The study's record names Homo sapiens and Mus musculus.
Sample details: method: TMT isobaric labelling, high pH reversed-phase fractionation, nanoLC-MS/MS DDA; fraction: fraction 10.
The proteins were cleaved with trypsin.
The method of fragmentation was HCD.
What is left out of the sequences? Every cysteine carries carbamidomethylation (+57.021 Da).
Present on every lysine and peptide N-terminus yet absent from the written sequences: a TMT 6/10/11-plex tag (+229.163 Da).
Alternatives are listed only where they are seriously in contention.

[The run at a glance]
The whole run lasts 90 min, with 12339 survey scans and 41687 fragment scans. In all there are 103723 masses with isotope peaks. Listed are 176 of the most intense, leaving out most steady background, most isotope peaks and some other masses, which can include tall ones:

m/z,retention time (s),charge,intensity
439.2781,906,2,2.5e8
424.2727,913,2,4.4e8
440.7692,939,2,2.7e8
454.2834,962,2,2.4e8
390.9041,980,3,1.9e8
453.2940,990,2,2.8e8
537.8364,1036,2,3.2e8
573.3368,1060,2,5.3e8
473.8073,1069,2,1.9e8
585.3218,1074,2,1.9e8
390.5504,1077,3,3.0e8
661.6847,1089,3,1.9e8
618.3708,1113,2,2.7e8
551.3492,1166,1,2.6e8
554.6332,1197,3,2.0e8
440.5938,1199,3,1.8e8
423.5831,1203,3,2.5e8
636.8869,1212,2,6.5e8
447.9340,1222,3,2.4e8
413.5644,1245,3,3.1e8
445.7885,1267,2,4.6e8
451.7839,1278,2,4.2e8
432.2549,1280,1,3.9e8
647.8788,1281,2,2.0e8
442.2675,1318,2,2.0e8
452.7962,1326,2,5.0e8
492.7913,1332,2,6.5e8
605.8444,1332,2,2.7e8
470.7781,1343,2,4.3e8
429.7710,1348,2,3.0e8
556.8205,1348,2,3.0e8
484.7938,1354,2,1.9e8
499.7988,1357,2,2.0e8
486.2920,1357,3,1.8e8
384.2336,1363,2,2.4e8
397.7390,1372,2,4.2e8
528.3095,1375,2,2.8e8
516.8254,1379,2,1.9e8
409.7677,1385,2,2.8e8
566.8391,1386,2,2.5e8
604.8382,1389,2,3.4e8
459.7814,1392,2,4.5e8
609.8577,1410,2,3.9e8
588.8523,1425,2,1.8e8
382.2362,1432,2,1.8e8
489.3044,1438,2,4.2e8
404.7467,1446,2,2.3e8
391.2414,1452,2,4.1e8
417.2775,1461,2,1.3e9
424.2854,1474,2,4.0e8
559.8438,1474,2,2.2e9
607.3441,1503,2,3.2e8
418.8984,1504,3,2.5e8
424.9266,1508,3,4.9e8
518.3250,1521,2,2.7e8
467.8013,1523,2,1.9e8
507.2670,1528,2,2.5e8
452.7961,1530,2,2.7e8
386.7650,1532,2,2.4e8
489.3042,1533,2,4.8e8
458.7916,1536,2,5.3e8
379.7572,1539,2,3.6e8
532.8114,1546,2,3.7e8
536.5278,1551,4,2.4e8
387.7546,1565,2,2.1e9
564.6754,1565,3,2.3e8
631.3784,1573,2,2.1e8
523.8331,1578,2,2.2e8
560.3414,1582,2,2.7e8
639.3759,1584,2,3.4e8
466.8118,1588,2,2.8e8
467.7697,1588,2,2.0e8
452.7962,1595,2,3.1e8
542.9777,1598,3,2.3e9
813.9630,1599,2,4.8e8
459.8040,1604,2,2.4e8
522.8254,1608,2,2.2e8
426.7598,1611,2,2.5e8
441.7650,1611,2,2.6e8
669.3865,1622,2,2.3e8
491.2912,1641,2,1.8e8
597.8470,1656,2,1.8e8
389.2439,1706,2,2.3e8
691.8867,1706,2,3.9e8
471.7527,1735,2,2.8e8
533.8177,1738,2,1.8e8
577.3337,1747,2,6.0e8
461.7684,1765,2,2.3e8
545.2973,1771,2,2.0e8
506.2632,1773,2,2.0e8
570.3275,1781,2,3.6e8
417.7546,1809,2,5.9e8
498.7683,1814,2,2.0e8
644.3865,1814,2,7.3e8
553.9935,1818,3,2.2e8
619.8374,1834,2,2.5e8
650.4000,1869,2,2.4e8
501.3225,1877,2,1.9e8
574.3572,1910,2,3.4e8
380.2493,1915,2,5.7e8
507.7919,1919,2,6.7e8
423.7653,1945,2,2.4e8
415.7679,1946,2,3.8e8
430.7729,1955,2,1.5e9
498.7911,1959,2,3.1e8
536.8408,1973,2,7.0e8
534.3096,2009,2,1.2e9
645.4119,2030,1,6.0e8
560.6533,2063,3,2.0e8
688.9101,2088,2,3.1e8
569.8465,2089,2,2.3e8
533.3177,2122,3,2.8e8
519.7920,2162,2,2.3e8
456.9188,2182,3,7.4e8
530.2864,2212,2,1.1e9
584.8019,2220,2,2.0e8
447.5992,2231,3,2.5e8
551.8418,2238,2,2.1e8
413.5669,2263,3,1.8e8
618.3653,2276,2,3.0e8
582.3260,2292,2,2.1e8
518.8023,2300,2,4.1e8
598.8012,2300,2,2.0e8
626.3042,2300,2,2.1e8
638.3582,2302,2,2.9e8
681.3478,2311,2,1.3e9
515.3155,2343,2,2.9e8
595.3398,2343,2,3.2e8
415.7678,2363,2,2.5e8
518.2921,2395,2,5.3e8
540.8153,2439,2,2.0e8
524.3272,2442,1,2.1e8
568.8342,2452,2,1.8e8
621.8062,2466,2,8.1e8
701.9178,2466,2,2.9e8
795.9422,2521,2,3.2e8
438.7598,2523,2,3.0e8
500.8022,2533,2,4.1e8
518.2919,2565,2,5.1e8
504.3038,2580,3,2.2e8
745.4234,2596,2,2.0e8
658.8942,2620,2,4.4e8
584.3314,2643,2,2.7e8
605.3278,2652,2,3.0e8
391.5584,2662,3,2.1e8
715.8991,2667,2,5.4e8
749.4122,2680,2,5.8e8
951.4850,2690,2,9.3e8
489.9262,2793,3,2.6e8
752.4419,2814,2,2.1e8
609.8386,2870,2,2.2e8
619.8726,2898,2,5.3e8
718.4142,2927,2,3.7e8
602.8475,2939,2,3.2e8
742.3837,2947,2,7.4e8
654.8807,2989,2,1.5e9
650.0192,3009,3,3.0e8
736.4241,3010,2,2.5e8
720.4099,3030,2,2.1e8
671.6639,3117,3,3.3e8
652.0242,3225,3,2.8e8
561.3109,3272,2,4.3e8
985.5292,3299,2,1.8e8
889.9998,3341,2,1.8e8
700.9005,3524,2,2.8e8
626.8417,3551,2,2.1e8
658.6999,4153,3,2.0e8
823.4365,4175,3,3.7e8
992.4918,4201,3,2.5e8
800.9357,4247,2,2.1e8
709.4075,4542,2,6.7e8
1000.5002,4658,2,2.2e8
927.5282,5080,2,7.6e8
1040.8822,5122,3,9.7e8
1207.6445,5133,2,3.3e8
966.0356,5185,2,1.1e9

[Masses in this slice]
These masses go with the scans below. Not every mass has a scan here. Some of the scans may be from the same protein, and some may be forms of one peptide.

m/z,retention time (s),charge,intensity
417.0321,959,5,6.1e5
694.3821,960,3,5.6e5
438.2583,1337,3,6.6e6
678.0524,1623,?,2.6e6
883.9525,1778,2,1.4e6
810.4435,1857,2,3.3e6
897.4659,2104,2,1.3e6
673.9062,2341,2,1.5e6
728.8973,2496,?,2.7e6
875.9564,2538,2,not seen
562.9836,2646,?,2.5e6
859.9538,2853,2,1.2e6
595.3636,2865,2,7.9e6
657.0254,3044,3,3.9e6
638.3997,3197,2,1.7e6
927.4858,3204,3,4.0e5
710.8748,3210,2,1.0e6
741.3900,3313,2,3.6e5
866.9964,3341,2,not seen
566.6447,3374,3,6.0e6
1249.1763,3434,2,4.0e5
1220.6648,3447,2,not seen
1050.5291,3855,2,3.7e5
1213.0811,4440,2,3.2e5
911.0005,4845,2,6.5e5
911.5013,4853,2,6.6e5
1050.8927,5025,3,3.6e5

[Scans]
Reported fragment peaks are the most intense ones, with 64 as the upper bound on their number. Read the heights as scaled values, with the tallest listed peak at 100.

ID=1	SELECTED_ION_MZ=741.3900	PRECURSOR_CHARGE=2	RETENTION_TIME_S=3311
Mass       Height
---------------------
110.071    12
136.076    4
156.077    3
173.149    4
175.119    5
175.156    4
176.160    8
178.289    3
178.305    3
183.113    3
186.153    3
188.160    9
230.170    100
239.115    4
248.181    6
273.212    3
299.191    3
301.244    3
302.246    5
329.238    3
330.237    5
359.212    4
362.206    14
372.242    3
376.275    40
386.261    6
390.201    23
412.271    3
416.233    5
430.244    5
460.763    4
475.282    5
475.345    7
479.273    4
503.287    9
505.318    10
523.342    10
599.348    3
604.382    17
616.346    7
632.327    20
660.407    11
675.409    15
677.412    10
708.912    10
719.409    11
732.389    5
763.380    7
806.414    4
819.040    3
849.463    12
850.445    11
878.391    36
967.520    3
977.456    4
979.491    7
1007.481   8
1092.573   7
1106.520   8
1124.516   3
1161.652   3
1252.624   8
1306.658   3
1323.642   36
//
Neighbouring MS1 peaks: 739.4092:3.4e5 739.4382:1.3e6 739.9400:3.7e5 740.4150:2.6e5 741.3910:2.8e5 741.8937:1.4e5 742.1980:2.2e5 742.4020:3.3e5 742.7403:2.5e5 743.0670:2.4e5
Leading candidate: CLEMDVEK [very high]
Source protein: Serine/threonine-protein kinase PAK 1 (Pak1, O88643) (or a close relative)
Peaks accounted for: 230.170 is intact tag | 362.206 is a1 | 376.275 is y1 | 390.201 is b1 | 475.282 is a2 | 503.287 is b2 | 505.318 is y2 | 604.382 is y3 | 632.327 is b3 | 719.409 is y4 | 732.389 is precursor-H2O²⁺ | 763.380 is b4 | 850.445 is y5 | 878.391 is b5 | 977.456 is b6 | 979.491 is y6 | 1092.573 is y7 | 1106.520 is b7

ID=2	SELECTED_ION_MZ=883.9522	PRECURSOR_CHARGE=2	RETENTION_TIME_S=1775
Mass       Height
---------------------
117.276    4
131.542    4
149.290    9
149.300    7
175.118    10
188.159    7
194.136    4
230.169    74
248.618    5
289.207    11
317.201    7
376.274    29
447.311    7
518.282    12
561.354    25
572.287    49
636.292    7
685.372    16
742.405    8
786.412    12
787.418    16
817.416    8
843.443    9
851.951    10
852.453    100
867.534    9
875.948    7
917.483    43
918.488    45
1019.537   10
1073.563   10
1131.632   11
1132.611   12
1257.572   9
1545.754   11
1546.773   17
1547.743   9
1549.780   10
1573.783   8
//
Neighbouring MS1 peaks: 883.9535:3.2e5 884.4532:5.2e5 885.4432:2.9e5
Leading candidate: SGM(ox)DLTPGSDNAK [very high]
Source protein: Astrotactin-1 (Astn1, Q61137)
Peaks accounted for: 230.169 is intact tag | 289.207 is a1 | 317.201 is b1 | 376.274 is y1 | 447.311 is y2 | 561.354 is y3 | 572.287 is b4-CH4SO | 685.372 is b5-CH4SO | 786.412 is b6-CH4SO | 851.951 is precursor-CH4SO²⁺ | 917.483 is y7 | 918.488 is y7 13C

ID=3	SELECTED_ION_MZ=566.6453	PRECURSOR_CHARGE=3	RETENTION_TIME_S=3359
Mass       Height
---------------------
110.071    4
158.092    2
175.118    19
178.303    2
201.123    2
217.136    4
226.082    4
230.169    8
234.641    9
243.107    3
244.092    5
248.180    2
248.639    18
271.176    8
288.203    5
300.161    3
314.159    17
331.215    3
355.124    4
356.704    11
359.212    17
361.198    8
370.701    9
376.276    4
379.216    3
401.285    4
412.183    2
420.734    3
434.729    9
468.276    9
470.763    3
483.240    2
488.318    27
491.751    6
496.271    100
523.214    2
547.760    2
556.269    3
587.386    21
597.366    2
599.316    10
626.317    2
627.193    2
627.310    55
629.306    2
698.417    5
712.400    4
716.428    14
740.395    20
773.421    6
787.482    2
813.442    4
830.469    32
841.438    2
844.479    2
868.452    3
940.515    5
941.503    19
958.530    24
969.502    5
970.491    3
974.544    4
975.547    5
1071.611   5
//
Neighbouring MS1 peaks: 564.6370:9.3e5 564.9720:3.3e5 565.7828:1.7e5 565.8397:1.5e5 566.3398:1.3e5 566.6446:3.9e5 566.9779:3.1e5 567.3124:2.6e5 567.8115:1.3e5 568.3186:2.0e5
Leading candidate: EHMIQNEVSILR [very high]
Source protein: Serine/threonine-protein kinase DCLK1 (Dclk1, Q9JLM8)
Peaks accounted for: 110.071 is immonium H | 158.092 is y1-NH3 | 175.118 is y1 | 201.123 is int SI | 226.082 is int NE-H2O | 230.169 is intact tag | 243.107 is int QN | 244.092 is int NE | 248.639 is b2²⁺ | 271.176 is y2-NH3 | 288.203 is y2 | 314.159 is b3²⁺ | 331.215 is a1 | 359.212 is b1 | 370.701 is b4²⁺ | 401.285 is y3 | 434.729 is b5²⁺ | 468.276 is a2 | 470.763 is y8-H2O²⁺ | 483.240 is b6-NH3²⁺ | 488.318 is y4 | 491.751 is b6²⁺ | 496.271 is b2 | 547.760 is b7-NH3²⁺ | 556.269 is b7²⁺ | 587.386 is y5 | 599.316 is a3 | 627.310 is b3 | 698.417 is y6-H2O | 712.400 is a4 | 716.428 is y6 | 740.395 is b4 | 813.442 is y7-NH3 | 830.469 is y7 | 868.452 is b5 | 940.515 is y8-H2O | 941.503 is y8-NH3 | 958.530 is y8 | 1071.611 is y9

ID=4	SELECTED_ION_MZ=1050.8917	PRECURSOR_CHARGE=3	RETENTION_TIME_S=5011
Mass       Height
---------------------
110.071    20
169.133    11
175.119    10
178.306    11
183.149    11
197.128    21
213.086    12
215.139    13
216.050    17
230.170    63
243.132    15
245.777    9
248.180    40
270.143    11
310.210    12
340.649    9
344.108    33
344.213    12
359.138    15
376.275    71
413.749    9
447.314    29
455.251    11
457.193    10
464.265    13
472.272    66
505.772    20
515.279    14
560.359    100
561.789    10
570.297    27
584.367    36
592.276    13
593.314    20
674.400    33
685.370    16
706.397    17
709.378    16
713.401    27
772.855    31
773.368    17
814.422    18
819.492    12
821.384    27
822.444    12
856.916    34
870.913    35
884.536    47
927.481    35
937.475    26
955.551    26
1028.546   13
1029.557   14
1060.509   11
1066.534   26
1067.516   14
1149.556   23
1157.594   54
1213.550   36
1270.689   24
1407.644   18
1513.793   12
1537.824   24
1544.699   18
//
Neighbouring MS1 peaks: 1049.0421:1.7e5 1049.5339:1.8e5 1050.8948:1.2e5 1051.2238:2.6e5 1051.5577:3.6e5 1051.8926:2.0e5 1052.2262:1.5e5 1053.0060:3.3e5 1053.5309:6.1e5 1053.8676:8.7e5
Leading candidate: NQPGSTLTEILETPATGQQELEHAK [very high]
Source protein: Ras GTPase-activating-like protein IQGAP2 (Iqgap2, Q3UQ44)
Peaks accounted for: 110.071 is immonium H | 230.170 is intact tag | 270.143 is int TPA | 344.213 is b1 | 376.275 is y1 | 413.749 is y5²⁺ | 447.314 is y2 | 455.251 is b2-NH3 | 472.272 is b2 | 584.367 is y3 | 685.370 is y10²⁺ | 713.401 is y4 | 814.422 is b6 | 955.551 is y6 | 1028.546 is b8 | 1029.557 is b8 13C | 1157.594 is b9 | 1270.689 is b10 | 1537.824 is y12

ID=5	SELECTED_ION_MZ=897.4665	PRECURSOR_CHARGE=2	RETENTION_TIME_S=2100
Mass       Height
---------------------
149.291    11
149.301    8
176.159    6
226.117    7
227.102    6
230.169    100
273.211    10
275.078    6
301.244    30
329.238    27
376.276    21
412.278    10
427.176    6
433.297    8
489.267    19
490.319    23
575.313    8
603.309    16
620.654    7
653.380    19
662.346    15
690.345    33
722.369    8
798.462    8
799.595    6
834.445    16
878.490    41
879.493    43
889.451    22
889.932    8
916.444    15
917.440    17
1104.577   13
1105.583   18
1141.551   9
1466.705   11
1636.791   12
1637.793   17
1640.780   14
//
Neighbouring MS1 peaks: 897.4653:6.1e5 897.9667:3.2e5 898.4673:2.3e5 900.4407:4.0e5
Leading candidate: VCNSPEPQYGGK [very high]
Source protein: Thrombospondin-2 (Thbs2, Q03350)
Peaks accounted for: 226.117 is int PQ | 227.102 is int PE | 230.169 is intact tag | 275.078 is int CN | 301.244 is a1 | 329.238 is b1 | 376.276 is y1 | 433.297 is y2 | 489.267 is b2 | 490.319 is y3 | 575.313 is a3 | 603.309 is b3 | 653.380 is y4 | 662.346 is a4 | 690.345 is b4 | 878.490 is y6 | 879.493 is y6 13C | 916.444 is b6 | 917.440 is b6 13C | 1104.577 is y8 | 1141.551 is b8

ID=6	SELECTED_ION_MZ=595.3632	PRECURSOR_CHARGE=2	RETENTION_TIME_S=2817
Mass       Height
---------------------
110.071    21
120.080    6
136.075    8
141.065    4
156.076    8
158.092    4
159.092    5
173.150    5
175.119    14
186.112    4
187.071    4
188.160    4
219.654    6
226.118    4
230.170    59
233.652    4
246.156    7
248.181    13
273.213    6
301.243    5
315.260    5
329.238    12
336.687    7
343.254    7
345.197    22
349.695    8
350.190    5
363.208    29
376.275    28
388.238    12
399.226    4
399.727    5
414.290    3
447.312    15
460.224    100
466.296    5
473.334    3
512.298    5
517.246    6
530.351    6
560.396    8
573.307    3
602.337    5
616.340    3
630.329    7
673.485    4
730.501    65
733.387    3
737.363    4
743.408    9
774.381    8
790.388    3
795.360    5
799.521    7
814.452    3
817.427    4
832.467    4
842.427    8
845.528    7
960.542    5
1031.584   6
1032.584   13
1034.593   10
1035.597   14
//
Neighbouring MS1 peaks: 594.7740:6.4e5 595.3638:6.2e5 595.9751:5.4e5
Leading candidate: DDGILAK [very high]
Source protein: Pyruvate dehydrogenase protein X component, mitochondrial (Pdhx, Q8BKZ9)
Peaks accounted for: 230.170 is intact tag | 345.197 is b1 | 376.275 is y1 | 399.226 is int DGIL | 447.312 is y2 | 460.224 is b2 | 517.246 is b3 | 560.396 is y3 | 602.337 is a4 | 630.329 is b4 | 673.485 is y4 | 730.501 is y5 | 743.408 is b5 | 814.452 is b6 | 845.528 is y6

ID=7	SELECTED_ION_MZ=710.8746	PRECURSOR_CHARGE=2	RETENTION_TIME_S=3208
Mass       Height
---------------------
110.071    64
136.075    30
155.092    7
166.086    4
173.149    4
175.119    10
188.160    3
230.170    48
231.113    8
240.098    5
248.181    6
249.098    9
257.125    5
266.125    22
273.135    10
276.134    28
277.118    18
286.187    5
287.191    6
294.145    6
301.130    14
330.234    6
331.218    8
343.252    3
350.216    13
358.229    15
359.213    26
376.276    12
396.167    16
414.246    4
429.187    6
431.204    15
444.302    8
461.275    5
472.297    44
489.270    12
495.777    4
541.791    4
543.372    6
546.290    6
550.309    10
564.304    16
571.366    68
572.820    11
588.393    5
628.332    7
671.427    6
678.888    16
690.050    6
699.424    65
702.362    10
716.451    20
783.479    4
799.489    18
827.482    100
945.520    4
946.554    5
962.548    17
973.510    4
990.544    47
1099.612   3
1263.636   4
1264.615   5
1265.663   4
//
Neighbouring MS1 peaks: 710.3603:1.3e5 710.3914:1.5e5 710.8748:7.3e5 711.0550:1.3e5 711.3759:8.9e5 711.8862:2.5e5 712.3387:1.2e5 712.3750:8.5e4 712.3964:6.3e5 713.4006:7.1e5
Leading candidate: ELVQQYHQF [very high]
Source protein: BRISC and BRCA1-A complex member 2 (Babam2, Q8K3W0)
Peaks accounted for: 110.071 is immonium H | 136.075 is immonium Y | 166.086 is y1 | 230.170 is intact tag | 257.125 is int QQ | 266.125 is int HQ | 273.135 is int YH-CO | 276.134 is y2-H2O | 277.118 is y2-NH3 | 294.145 is y2 | 301.130 is int YH | 331.218 is a1 | 359.213 is b1 | 429.187 is int QYH | 431.204 is y3 | 444.302 is a2 | 472.297 is b2 | 543.372 is a3 | 564.304 is b7²⁺ | 571.366 is b3 | 628.332 is b8²⁺ | 671.427 is a4 | 699.424 is b4 | 702.362 is precursor-NH3²⁺ | 799.489 is a5 | 827.482 is b5 | 962.548 is a6 | 990.544 is b6

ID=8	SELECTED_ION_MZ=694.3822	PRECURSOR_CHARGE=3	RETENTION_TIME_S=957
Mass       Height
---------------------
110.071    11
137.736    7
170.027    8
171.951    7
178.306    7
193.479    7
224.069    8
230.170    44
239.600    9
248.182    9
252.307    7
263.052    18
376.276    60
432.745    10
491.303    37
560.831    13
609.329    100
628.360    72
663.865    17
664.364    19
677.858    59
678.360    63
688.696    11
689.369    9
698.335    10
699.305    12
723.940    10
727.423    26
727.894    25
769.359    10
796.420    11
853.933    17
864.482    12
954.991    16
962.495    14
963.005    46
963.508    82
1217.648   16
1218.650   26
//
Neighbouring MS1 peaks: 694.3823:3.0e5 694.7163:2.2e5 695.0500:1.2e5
Leading candidate: SKGQENDHVHDK [high]
Source protein: Peptidyl-prolyl cis-trans isomerase G (Ppig, A2AR02)
Peaks accounted for: 110.071 is immonium H | 230.170 is intact tag | 376.276 is y1 | 432.745 is y5²⁺ | 491.303 is y2 | 609.329 is b7²⁺ | 628.360 is y3 | 677.858 is b8²⁺ | 678.360 is b8²⁺ 13C | 688.696 is precursor-NH3³⁺ | 727.423 is y4 | 864.482 is y5 | 962.495 is y6-NH3 | 1217.648 is b7

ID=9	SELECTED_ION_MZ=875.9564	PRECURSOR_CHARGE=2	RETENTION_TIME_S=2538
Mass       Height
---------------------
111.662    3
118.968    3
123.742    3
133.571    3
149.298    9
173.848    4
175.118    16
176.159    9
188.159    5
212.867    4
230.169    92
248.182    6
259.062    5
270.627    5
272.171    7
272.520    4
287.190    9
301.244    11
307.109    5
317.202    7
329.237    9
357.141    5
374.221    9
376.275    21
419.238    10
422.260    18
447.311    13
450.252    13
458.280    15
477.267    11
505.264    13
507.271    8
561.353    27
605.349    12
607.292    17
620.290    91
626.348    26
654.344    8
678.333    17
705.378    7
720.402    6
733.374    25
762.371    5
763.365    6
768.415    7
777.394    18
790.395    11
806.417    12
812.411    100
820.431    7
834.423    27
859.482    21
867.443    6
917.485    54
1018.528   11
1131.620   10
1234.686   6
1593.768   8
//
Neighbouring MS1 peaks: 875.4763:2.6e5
Relative to scan 2, the neutral mass is about 15.99 Da lighter. The peaks in common include scan 2's b1, y1, y2, y3 and y7.
Leading candidate: SGMDLTPGSDNAK [very high]
Source protein: Astrotactin-1 (Astn1, Q61137)
Peaks accounted for: 230.169 is intact tag | 317.202 is b1 | 357.141 is int PGSD | 374.221 is b2 | 376.275 is y1 | 447.311 is y2 | 477.267 is a3 | 505.264 is b3 | 561.353 is y3 | 620.290 is b4 | 705.378 is a5 | 733.374 is b5 | 820.431 is y6 | 834.423 is b6 | 867.443 is precursor-NH3²⁺ | 917.485 is y7 | 1018.528 is y8 | 1131.620 is y9

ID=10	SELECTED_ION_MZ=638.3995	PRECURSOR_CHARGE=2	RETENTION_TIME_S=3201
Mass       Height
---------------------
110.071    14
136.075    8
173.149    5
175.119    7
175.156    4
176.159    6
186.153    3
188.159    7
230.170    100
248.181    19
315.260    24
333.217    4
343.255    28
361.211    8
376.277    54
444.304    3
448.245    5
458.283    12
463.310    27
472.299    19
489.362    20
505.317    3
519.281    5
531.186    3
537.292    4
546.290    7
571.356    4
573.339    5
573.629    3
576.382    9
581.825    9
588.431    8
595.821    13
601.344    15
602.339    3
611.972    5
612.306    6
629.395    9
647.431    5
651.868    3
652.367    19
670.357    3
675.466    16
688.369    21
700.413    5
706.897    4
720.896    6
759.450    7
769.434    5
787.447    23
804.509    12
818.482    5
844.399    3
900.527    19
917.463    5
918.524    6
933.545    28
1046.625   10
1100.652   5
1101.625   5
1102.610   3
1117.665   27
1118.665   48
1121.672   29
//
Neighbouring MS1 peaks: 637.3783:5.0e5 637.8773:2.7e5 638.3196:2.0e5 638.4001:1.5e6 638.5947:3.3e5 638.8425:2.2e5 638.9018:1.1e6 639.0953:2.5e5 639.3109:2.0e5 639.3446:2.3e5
Leading candidate: IEESVIK [very high]
Source protein: XK-related protein 4 (Xkr4, Q5GH67)
Peaks accounted for: 230.170 is intact tag | 315.260 is a1 | 343.255 is b1 | 376.277 is y1 | 444.304 is a2 | 472.299 is b2 | 489.362 is y2 | 588.431 is y3 | 601.344 is b3 | 629.395 is precursor-H2O²⁺ | 670.357 is b4-H2O | 675.466 is y4 | 688.369 is b4 | 759.450 is a5 | 769.434 is b5-H2O | 787.447 is b5 | 804.509 is y5 | 900.527 is b6 | 933.545 is y6

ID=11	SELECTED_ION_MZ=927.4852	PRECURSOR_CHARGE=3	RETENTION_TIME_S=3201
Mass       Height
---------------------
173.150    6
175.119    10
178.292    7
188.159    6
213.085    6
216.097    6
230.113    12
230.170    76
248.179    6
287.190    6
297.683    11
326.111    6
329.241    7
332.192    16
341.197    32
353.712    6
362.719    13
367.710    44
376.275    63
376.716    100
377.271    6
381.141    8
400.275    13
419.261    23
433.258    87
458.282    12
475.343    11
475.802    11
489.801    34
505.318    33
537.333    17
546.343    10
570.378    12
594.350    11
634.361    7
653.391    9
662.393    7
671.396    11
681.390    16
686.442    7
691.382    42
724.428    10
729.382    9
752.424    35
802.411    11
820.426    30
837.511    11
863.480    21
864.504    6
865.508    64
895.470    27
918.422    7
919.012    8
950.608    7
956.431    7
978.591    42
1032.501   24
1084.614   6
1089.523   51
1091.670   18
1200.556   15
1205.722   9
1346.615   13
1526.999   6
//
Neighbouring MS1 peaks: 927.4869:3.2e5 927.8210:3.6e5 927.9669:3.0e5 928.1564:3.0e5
Leading candidate: GLHGSALIINTQEQGPDEGEEK [very high]
Source protein: Amyloid beta precursor protein binding family B member 1 (Apbb1, Q9QXJ1)
Peaks accounted for: 213.085 is int PD | 216.097 is int NT | 230.113 is int TQ | 230.170 is intact tag | 287.190 is b1 | 297.683 is b4²⁺ | 332.192 is b5-H2O²⁺ | 341.197 is b5²⁺ | 367.710 is b6-H2O²⁺ | 376.275 is y1 | 376.716 is b6²⁺ | 400.275 is b2 | 433.258 is b7²⁺ | 489.801 is b8²⁺ | 505.318 is y2 | 537.333 is b3 | 546.343 is b9²⁺ | 594.350 is b4 | 634.361 is y3 | 653.391 is a5 | 681.390 is b5 | 691.382 is y4 | 724.428 is a6 | 752.424 is b6 | 802.411 is y5-H2O | 820.426 is y5 | 837.511 is a7 | 865.508 is b7 | 918.422 is y6-NH3 | 978.591 is b8 | 1032.501 is y7 | 1089.523 is y8 | 1091.670 is b9 | 1200.556 is y9-NH3 | 1205.722 is b10 | 1346.615 is y10

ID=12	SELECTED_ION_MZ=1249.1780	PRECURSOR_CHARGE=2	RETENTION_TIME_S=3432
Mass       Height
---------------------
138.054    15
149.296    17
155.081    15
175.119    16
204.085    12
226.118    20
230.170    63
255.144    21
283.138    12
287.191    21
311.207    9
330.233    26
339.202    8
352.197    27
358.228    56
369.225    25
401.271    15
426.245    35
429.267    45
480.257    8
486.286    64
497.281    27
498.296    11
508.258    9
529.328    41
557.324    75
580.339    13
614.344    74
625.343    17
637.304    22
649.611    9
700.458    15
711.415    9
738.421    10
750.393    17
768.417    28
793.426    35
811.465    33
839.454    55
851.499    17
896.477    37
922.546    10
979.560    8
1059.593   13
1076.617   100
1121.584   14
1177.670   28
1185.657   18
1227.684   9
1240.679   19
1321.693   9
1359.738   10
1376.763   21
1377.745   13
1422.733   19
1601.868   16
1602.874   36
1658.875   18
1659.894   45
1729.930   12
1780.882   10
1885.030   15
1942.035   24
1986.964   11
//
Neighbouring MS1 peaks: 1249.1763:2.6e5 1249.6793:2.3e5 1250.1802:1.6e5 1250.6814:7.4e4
Leading candidate: GAAGAGPGAGPQQATPGALLQAGPPR [very high]
Source protein: U5 small nuclear ribonucleoprotein 40 kDa protein (Snrnp40, Q6PE01)
Peaks accounted for: 155.081 is int GP | 175.119 is y1 | 226.118 is int PQ | 230.170 is intact tag | 255.144 is y2-NH3 | 283.138 is int GPQ | 287.191 is b1 | 330.233 is a2 | 339.202 is int PGAL | 352.197 is y3-NH3 | 358.228 is b2 | 369.225 is y3 | 401.271 is a3 | 426.245 is y4 | 429.267 is b3 | 480.257 is y5-NH3 | 486.286 is b4 | 497.281 is y5 | 529.328 is a5 | 557.324 is b5 | 580.339 is int PGALLQ | 614.344 is b6 | 625.343 is y6 | 738.421 is y7 | 768.417 is b8 | 811.465 is a9 | 839.454 is b9 | 851.499 is y8 | 896.477 is b10 | 922.546 is y9 | 979.560 is y10 | 1059.593 is y11-NH3 | 1076.617 is y11 | 1121.584 is b12 | 1177.670 is y12 | 1359.738 is y14-NH3 | 1376.763 is y14 | 1601.868 is y16 | 1658.875 is y17 | 1729.930 is y18

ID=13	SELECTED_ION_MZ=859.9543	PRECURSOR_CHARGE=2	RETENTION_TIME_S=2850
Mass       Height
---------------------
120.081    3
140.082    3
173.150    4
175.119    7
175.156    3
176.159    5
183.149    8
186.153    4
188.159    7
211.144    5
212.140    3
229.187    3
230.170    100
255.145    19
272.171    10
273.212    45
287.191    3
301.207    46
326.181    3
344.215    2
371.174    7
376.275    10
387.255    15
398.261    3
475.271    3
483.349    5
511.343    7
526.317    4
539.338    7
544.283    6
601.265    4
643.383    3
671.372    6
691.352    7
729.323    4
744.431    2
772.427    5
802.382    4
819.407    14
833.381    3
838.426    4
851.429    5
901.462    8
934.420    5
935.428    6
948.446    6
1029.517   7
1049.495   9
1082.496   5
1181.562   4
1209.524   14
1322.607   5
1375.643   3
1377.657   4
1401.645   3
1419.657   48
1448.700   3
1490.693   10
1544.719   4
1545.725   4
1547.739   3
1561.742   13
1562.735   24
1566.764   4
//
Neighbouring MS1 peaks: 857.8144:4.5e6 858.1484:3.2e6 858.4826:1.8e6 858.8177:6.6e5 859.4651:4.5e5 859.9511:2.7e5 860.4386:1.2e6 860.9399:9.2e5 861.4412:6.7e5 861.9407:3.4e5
Leading candidate: GSEGGSETFVYK [low]
Source protein: Rho guanine nucleotide exchange factor 40 (Arhgef40, Q3UPH7), if the peptide is right
Peaks accounted for: 120.081 is immonium F | 230.170 is intact tag | 287.191 is b1 | 376.275 is y1 | 475.271 is a3 | 539.338 is y2 | 833.381 is b7
Looks chimeric with: APLCTEQFGSGAPR (2+), giving 175.119 is y1 | 272.171 is y2 | 398.261 is b2 | 511.343 is b3 | 544.283 is y6 | 671.372 is b4 | 691.352 is y7 | 772.427 is b5 | 819.407 is y8 | 901.462 is b6 | 948.446 is y9 | 1029.517 is b7 | 1049.495 is y10 | 1209.524 is y11 | 1322.607 is y12 | 1377.657 is b11 | 1419.657 is y13 | 1448.700 is b12

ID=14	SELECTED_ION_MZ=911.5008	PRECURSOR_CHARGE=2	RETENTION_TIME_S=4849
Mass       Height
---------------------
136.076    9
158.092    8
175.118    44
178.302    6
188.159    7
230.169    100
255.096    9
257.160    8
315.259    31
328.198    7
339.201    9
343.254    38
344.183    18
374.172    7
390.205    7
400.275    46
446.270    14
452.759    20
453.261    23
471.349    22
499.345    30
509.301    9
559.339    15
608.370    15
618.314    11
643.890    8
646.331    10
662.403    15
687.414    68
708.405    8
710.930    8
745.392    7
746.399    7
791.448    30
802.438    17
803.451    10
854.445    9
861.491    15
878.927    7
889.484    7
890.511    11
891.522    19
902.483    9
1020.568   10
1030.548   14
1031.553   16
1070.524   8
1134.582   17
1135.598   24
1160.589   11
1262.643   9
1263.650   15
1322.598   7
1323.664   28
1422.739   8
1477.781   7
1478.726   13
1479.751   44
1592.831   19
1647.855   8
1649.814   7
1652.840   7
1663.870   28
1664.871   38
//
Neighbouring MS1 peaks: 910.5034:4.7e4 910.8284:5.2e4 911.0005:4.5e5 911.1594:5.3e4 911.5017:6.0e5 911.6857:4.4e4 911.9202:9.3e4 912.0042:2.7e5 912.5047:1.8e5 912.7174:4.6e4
Leading candidate: LGVYEVEDQITAVR selected as M+1 [low] / LGVYEVEDQLTAVR selected as M+1 [low]
Leucine and isoleucine cannot be told apart here.
Source protein: Prolyl endopeptidase FAP (Fap, P97321)
Peaks accounted for (first sequence): 136.076 is immonium Y | 158.092 is y1-NH3 | 175.118 is y1 | 230.169 is intact tag | 257.160 is y2-NH3 | 315.259 is a1 | 328.198 is y3-NH3 | 343.254 is b1 | 400.275 is b2 | 446.270 is y4 | 471.349 is a3 | 499.345 is b3 | 662.403 is b4 | 687.414 is y6 | 791.448 is b5 | 802.438 is y7 | 890.511 is b6 | 902.483 is precursor-NH3²⁺ | 1030.548 is y9 | 1031.553 is y9 13C | 1134.582 is b8 | 1262.643 is b9 | 1263.650 is b9 13C | 1478.726 is y13

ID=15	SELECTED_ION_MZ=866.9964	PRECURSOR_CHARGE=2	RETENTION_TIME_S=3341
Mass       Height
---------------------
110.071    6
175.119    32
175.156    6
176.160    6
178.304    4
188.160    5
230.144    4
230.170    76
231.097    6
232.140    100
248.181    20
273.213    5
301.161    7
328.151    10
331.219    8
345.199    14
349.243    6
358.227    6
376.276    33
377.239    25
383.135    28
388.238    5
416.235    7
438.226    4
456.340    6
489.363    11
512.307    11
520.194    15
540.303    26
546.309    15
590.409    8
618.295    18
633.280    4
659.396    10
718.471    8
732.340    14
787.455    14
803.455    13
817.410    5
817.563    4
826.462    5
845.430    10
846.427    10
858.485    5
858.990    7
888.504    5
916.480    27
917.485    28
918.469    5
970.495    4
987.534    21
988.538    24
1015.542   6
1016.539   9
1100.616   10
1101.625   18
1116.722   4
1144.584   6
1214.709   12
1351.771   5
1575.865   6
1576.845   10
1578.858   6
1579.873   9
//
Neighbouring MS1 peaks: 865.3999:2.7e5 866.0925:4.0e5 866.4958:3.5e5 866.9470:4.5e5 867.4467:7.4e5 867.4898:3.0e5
Leading candidate: DASDNLAVQTLK [very high]
Source protein: eIF-2-alpha kinase GCN2 (Eif2ak4, Q9QZ05)
Peaks accounted for: 230.170 is intact tag | 345.199 is b1 | 376.276 is y1 | 388.238 is a2 | 416.235 is b2 | 489.363 is y2 | 590.409 is y3 | 618.295 is b4 | 659.396 is y10²⁺ | 718.471 is y4 | 732.340 is b5 | 845.430 is b6 | 846.427 is b6 13C | 858.485 is precursor-NH3²⁺ | 858.990 is precursor-NH3²⁺ 13C | 916.480 is b7 | 917.485 is b7 13C | 987.534 is a8 | 988.538 is a8 13C | 1015.542 is b8

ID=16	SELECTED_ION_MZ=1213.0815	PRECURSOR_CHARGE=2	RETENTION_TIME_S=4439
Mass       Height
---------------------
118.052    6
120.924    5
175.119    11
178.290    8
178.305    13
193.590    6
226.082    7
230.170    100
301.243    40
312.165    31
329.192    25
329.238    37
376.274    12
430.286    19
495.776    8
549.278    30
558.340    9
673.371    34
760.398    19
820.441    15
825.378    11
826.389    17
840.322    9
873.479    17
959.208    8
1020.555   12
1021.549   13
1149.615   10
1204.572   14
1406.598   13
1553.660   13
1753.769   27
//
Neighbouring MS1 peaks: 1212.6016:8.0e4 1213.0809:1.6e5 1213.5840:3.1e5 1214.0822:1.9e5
Leading candidate: VTQDSLFYSSNEFEGYPGR [very high]
Source protein: Prolyl endopeptidase FAP (Fap, P97321)
Peaks accounted for: 175.119 is y1 | 230.170 is intact tag | 301.243 is a1 | 312.165 is y3-NH3 | 329.192 is y3 | 329.238 is b1 | 430.286 is b2 | 549.278 is y5 | 558.340 is b3 | 673.371 is b4 | 760.398 is b5 | 873.479 is b6 | 1020.555 is b7 | 1204.572 is precursor-NH3²⁺

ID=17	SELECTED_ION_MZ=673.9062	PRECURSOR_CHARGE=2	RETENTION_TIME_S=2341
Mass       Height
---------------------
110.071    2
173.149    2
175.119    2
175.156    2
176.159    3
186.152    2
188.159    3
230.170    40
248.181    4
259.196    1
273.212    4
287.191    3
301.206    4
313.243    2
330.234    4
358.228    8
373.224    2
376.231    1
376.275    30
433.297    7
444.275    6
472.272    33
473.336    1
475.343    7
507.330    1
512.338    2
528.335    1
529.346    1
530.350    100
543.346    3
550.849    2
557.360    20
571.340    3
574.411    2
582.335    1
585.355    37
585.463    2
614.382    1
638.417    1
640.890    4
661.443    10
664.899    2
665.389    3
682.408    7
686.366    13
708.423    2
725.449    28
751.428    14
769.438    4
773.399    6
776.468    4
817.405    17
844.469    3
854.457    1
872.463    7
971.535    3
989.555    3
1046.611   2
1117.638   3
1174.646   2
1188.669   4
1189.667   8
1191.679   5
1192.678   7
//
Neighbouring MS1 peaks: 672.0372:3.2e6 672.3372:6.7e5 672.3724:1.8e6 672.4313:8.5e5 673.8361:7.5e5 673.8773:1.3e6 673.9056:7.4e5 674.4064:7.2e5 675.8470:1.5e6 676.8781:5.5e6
Leading candidate: AGNVDSVVK [very high]
Source protein: Ras GTPase-activating-like protein IQGAP2 (Iqgap2, Q3UQ44)
Peaks accounted for: 230.170 is intact tag | 273.212 is a1 | 301.206 is b1 | 330.234 is a2 | 358.228 is b2 | 376.275 is y1 | 444.275 is a3 | 472.272 is b3 | 475.343 is y2 | 543.346 is a4 | 571.340 is b4 | 574.411 is y3 | 661.443 is y4 | 664.899 is precursor-H2O²⁺ | 665.389 is precursor-NH3²⁺ | 686.366 is b5 | 773.399 is b6 | 776.468 is y5 | 844.469 is a7 | 854.457 is b7-H2O | 872.463 is b7 | 971.535 is b8 | 1046.611 is y8

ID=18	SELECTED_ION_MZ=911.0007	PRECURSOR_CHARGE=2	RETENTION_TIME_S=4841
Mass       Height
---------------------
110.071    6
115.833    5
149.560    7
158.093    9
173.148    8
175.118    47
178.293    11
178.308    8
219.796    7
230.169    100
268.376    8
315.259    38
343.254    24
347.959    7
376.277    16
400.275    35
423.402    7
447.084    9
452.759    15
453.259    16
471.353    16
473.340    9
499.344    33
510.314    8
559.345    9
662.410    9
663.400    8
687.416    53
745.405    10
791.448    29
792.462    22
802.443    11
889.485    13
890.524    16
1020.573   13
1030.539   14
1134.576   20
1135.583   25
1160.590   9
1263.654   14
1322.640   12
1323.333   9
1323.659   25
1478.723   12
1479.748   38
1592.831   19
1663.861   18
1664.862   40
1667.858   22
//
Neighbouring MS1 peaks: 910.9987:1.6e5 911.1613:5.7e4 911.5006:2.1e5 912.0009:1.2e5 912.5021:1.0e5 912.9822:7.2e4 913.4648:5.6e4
Leading candidate: LGVYEVEDQLTAVR [moderate] / LGVYEVEDQITAVR [very low]
Leucine and isoleucine cannot be told apart here.
Source protein: Prolyl endopeptidase FAP (Fap, P97321)
Peaks accounted for (first sequence): 158.093 is y1-NH3 | 175.118 is y1 | 230.169 is intact tag | 315.259 is a1 | 343.254 is b1 | 400.275 is b2 | 471.353 is a3 | 499.344 is b3 | 559.345 is y5 | 662.410 is b4 | 687.416 is y6 | 791.448 is b5 | 802.443 is y7 | 890.524 is b6 | 1030.539 is y9 | 1134.576 is b8 | 1135.583 is b8 13C | 1322.640 is y11 | 1478.723 is y13

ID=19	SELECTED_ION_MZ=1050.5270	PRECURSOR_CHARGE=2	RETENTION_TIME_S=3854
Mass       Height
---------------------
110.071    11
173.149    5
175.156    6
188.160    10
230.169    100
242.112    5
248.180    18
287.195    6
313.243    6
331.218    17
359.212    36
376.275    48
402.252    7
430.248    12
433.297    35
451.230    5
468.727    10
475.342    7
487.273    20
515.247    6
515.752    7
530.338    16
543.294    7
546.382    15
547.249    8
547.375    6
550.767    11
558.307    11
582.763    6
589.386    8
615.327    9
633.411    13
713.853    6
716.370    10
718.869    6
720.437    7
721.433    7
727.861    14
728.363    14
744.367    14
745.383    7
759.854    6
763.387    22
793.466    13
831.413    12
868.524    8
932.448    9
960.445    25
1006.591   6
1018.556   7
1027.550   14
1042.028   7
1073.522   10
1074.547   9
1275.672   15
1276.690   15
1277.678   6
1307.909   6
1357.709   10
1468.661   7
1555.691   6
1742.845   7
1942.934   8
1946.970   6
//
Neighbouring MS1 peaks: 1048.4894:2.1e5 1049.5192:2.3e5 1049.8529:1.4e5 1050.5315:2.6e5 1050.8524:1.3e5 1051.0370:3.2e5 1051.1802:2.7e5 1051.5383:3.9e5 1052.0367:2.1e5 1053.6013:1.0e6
Leading candidate: EAGAGESEICFSSLGK [high]
Source protein: Little elongation complex subunit 1 (Ice1, E9Q286)
Peaks accounted for: 230.169 is intact tag | 331.218 is a1 | 359.212 is b1 | 376.275 is y1 | 402.252 is a2 | 430.248 is b2 | 433.297 is y2 | 487.273 is b3 | 546.382 is y3 | 558.307 is b4 | 615.327 is b5 | 633.411 is y4 | 720.437 is y5 | 744.367 is b6 | 932.448 is a8 | 960.445 is b8 | 1027.550 is y7 | 1042.028 is precursor-NH3²⁺ | 1073.522 is b9

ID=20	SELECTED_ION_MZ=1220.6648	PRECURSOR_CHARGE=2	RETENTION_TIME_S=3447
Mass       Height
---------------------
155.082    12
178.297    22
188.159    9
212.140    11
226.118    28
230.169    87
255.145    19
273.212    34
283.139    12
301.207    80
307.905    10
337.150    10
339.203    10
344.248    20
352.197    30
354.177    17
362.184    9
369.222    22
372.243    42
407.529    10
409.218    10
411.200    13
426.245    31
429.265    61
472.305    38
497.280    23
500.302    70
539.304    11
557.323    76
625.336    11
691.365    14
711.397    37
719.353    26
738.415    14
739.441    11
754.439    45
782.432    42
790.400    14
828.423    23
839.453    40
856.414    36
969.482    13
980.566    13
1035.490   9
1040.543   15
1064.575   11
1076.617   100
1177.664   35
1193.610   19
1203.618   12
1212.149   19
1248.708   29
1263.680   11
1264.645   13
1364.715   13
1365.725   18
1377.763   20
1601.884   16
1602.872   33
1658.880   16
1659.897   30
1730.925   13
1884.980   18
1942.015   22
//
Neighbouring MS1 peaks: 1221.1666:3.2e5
Against scan 12, this peptide measures about 57.03 Da lighter. Recurring here: that scan's y4, y5, y6, y7, y11, y12, y16 and y17. Moved by the same mass: scan 12's b2 to 301.207 (b1 here), b3 to 372.243 (b2 here), b4 to 429.265 (b3 here), b5 to 500.302 (b4 here), b6 to 557.323 (b5 here).
Leading candidate: AAGAGPGAGPQQATPGALLQAGPPR [very high]
Source protein: U5 small nuclear ribonucleoprotein 40 kDa protein (Snrnp40, Q6PE01)
Peaks accounted for: 155.082 is int GP | 226.118 is int PQ | 230.169 is intact tag | 255.145 is y2-NH3 | 273.212 is a1 | 283.139 is int GPQ | 301.207 is b1 | 339.203 is int PGAL | 344.248 is a2 | 352.197 is y3-NH3 | 354.177 is int PQQ | 369.222 is y3 | 372.243 is b2 | 409.218 is y4-NH3 | 411.200 is int GPQQ | 426.245 is y4 | 429.265 is b3 | 472.305 is a4 | 497.280 is y5 | 500.302 is b4 | 557.323 is b5 | 625.336 is y6 | 711.397 is b7 | 738.415 is y7 | 754.439 is a8 | 782.432 is b8 | 839.453 is b9 | 1064.575 is b11 | 1076.617 is y11 | 1177.664 is y12 | 1212.149 is precursor-NH3²⁺ | 1248.708 is y13 | 1364.715 is b14 | 1365.725 is b14 13C | 1601.884 is y16 | 1658.880 is y17 | 1659.897 is y17 13C

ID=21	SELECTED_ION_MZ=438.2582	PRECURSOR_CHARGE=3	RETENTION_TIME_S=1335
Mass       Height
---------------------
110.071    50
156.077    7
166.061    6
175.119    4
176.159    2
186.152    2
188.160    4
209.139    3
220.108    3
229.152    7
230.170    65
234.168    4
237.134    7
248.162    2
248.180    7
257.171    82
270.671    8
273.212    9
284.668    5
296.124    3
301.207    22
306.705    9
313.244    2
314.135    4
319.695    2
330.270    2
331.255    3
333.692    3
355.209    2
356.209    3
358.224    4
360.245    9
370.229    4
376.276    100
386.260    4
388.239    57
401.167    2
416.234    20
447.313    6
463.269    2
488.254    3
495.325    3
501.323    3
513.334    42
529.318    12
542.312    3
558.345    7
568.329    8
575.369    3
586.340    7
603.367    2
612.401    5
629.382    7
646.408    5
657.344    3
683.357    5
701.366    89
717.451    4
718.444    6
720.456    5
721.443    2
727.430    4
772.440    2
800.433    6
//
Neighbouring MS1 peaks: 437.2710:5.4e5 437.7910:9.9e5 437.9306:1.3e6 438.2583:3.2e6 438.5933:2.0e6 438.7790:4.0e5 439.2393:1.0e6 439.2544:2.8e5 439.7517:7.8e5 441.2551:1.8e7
Leading candidate: ASPTDVHK [very high]
Source protein: Phostensin (Ppp1r18, Q8BQ30)
Peaks accounted for: 110.071 is immonium H | 209.139 is int VH-CO | 230.170 is intact tag | 237.134 is int VH | 257.171 is y2²⁺ | 273.212 is a1 | 296.124 is int PTD-H2O | 301.207 is b1 | 306.705 is y3²⁺ | 314.135 is int PTD | 355.209 is y4-H2O²⁺ | 360.245 is a2 | 370.229 is b2-H2O | 376.276 is y1 | 388.239 is b2 | 401.167 is int SPTD | 463.269 is y6²⁺ | 495.325 is y2-H2O | 513.334 is y2 | 558.345 is a4 | 568.329 is b4-H2O | 586.340 is b4 | 612.401 is y3 | 683.357 is b5-H2O | 701.366 is b5 | 727.430 is y4 | 772.440 is a6 | 800.433 is b6

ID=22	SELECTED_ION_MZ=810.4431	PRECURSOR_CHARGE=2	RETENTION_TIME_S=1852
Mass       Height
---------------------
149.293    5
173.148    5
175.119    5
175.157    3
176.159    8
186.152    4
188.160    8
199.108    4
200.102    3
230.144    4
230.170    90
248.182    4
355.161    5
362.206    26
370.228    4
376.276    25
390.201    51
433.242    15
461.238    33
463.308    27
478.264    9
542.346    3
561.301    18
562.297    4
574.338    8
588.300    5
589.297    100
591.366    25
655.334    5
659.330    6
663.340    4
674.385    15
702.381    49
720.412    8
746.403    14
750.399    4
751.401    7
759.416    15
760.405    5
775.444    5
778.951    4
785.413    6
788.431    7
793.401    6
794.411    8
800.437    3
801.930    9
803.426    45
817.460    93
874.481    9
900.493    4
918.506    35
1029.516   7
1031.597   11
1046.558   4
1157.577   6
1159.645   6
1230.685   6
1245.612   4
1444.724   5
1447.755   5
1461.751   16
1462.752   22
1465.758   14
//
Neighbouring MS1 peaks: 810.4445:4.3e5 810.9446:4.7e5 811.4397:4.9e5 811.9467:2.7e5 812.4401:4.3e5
Leading candidate: CAQITPEQSK [very high]
Source protein: Serine/threonine-protein kinase PAK 1 (Pak1, O88643) (or a close relative)
Peaks accounted for: 199.108 is int TP | 200.102 is int AQ | 230.170 is intact tag | 355.161 is int PEQ | 362.206 is a1 | 376.276 is y1 | 390.201 is b1 | 433.242 is a2 | 461.238 is b2 | 463.308 is y2 | 561.301 is a3 | 574.338 is y3-NH3 | 589.297 is b3 | 591.366 is y3 | 674.385 is a4 | 702.381 is b4 | 720.412 is y4 | 785.413 is b5-H2O | 800.437 is y5-NH3 | 801.930 is precursor-NH3²⁺ | 803.426 is b5 | 817.460 is y5 | 900.493 is b6 | 918.506 is y6 | 1029.516 is b7 | 1031.597 is y7 | 1157.577 is b8 | 1159.645 is y8 | 1230.685 is y9

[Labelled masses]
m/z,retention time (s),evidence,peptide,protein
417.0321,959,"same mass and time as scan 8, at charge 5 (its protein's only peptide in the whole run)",SKGQENDHVHDK,Ppig (rests on one peptide)
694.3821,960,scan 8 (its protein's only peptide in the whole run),SKGQENDHVHDK,Ppig (rests on one peptide)
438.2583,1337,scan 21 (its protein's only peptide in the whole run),ASPTDVHK,Ppp1r18 (rests on one peptide)
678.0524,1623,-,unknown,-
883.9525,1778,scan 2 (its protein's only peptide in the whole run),SGM(ox)DLTPGSDNAK,Astn1 (rests on one peptide)
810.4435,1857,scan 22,CAQITPEQSK,Pak1 (or a close relative)
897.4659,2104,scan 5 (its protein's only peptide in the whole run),VCNSPEPQYGGK,Thbs2 (rests on one peptide)
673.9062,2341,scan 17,AGNVDSVVK,Iqgap2
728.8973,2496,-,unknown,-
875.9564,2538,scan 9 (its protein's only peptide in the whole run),SGMDLTPGSDNAK,Astn1 (rests on one peptide)
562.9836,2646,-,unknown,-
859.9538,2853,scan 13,GSEGGSETFVYK (uncertain),"Arhgef40, if the peptide is right"
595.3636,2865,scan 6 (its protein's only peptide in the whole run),DDGILAK,Pdhx (rests on one peptide)
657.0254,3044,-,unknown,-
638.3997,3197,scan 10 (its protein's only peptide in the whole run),IEESVIK,Xkr4 (rests on one peptide)
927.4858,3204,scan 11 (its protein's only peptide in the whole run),GLHGSALIINTQEQGPDEGEEK,Apbb1 (rests on one peptide)
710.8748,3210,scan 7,ELVQQYHQF,Babam2
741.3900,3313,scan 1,CLEMDVEK,Pak1 (or a close relative)
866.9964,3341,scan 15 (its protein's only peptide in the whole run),DASDNLAVQTLK,Eif2ak4 (rests on one peptide)
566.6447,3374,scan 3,EHMIQNEVSILR,Dclk1
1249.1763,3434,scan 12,GAAGAGPGAGPQQATPGALLQAGPPR,Snrnp40
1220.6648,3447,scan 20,AAGAGPGAGPQQATPGALLQAGPPR,Snrnp40
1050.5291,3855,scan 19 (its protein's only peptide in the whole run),EAGAGESEICFSSLGK,Ice1 (rests on one peptide)
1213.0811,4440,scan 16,VTQDSLFYSSNEFEGYPGR,Fap
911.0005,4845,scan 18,LGVYEVEDQLTAVR (I or L uncertain),Fap
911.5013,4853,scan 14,LGVYEVEDQITAVR selected as M+1 (I or L uncertain),Fap
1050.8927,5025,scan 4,NQPGSTLTEILETPATGQQELEHAK,Iqgap2

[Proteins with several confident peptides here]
- Scans 1 and 22: 2 peptides of Serine/threonine-protein kinase PAK 1 (Pak1, O88643). These scans cover residues 411-420 and 501-508 of its 545 residues. Each could also come from a close relative.
- Scans 4 and 17: 2 peptides of Ras GTPase-activating-like protein IQGAP2 (Iqgap2, Q3UQ44). These scans cover residues 718-726 and 1313-1337 of its 1575 residues.
- Scans 12 and 20: 2 peptides of U5 small nuclear ribonucleoprotein 40 kDa protein (Snrnp40, Q6PE01). These scans cover residues 27-52 of its 358 residues.
- Scans 14, 16 and 18: 3 peptides of Prolyl endopeptidase FAP (Fap, P97321). These scans cover residues 403-421 and 592-605 of its 761 residues.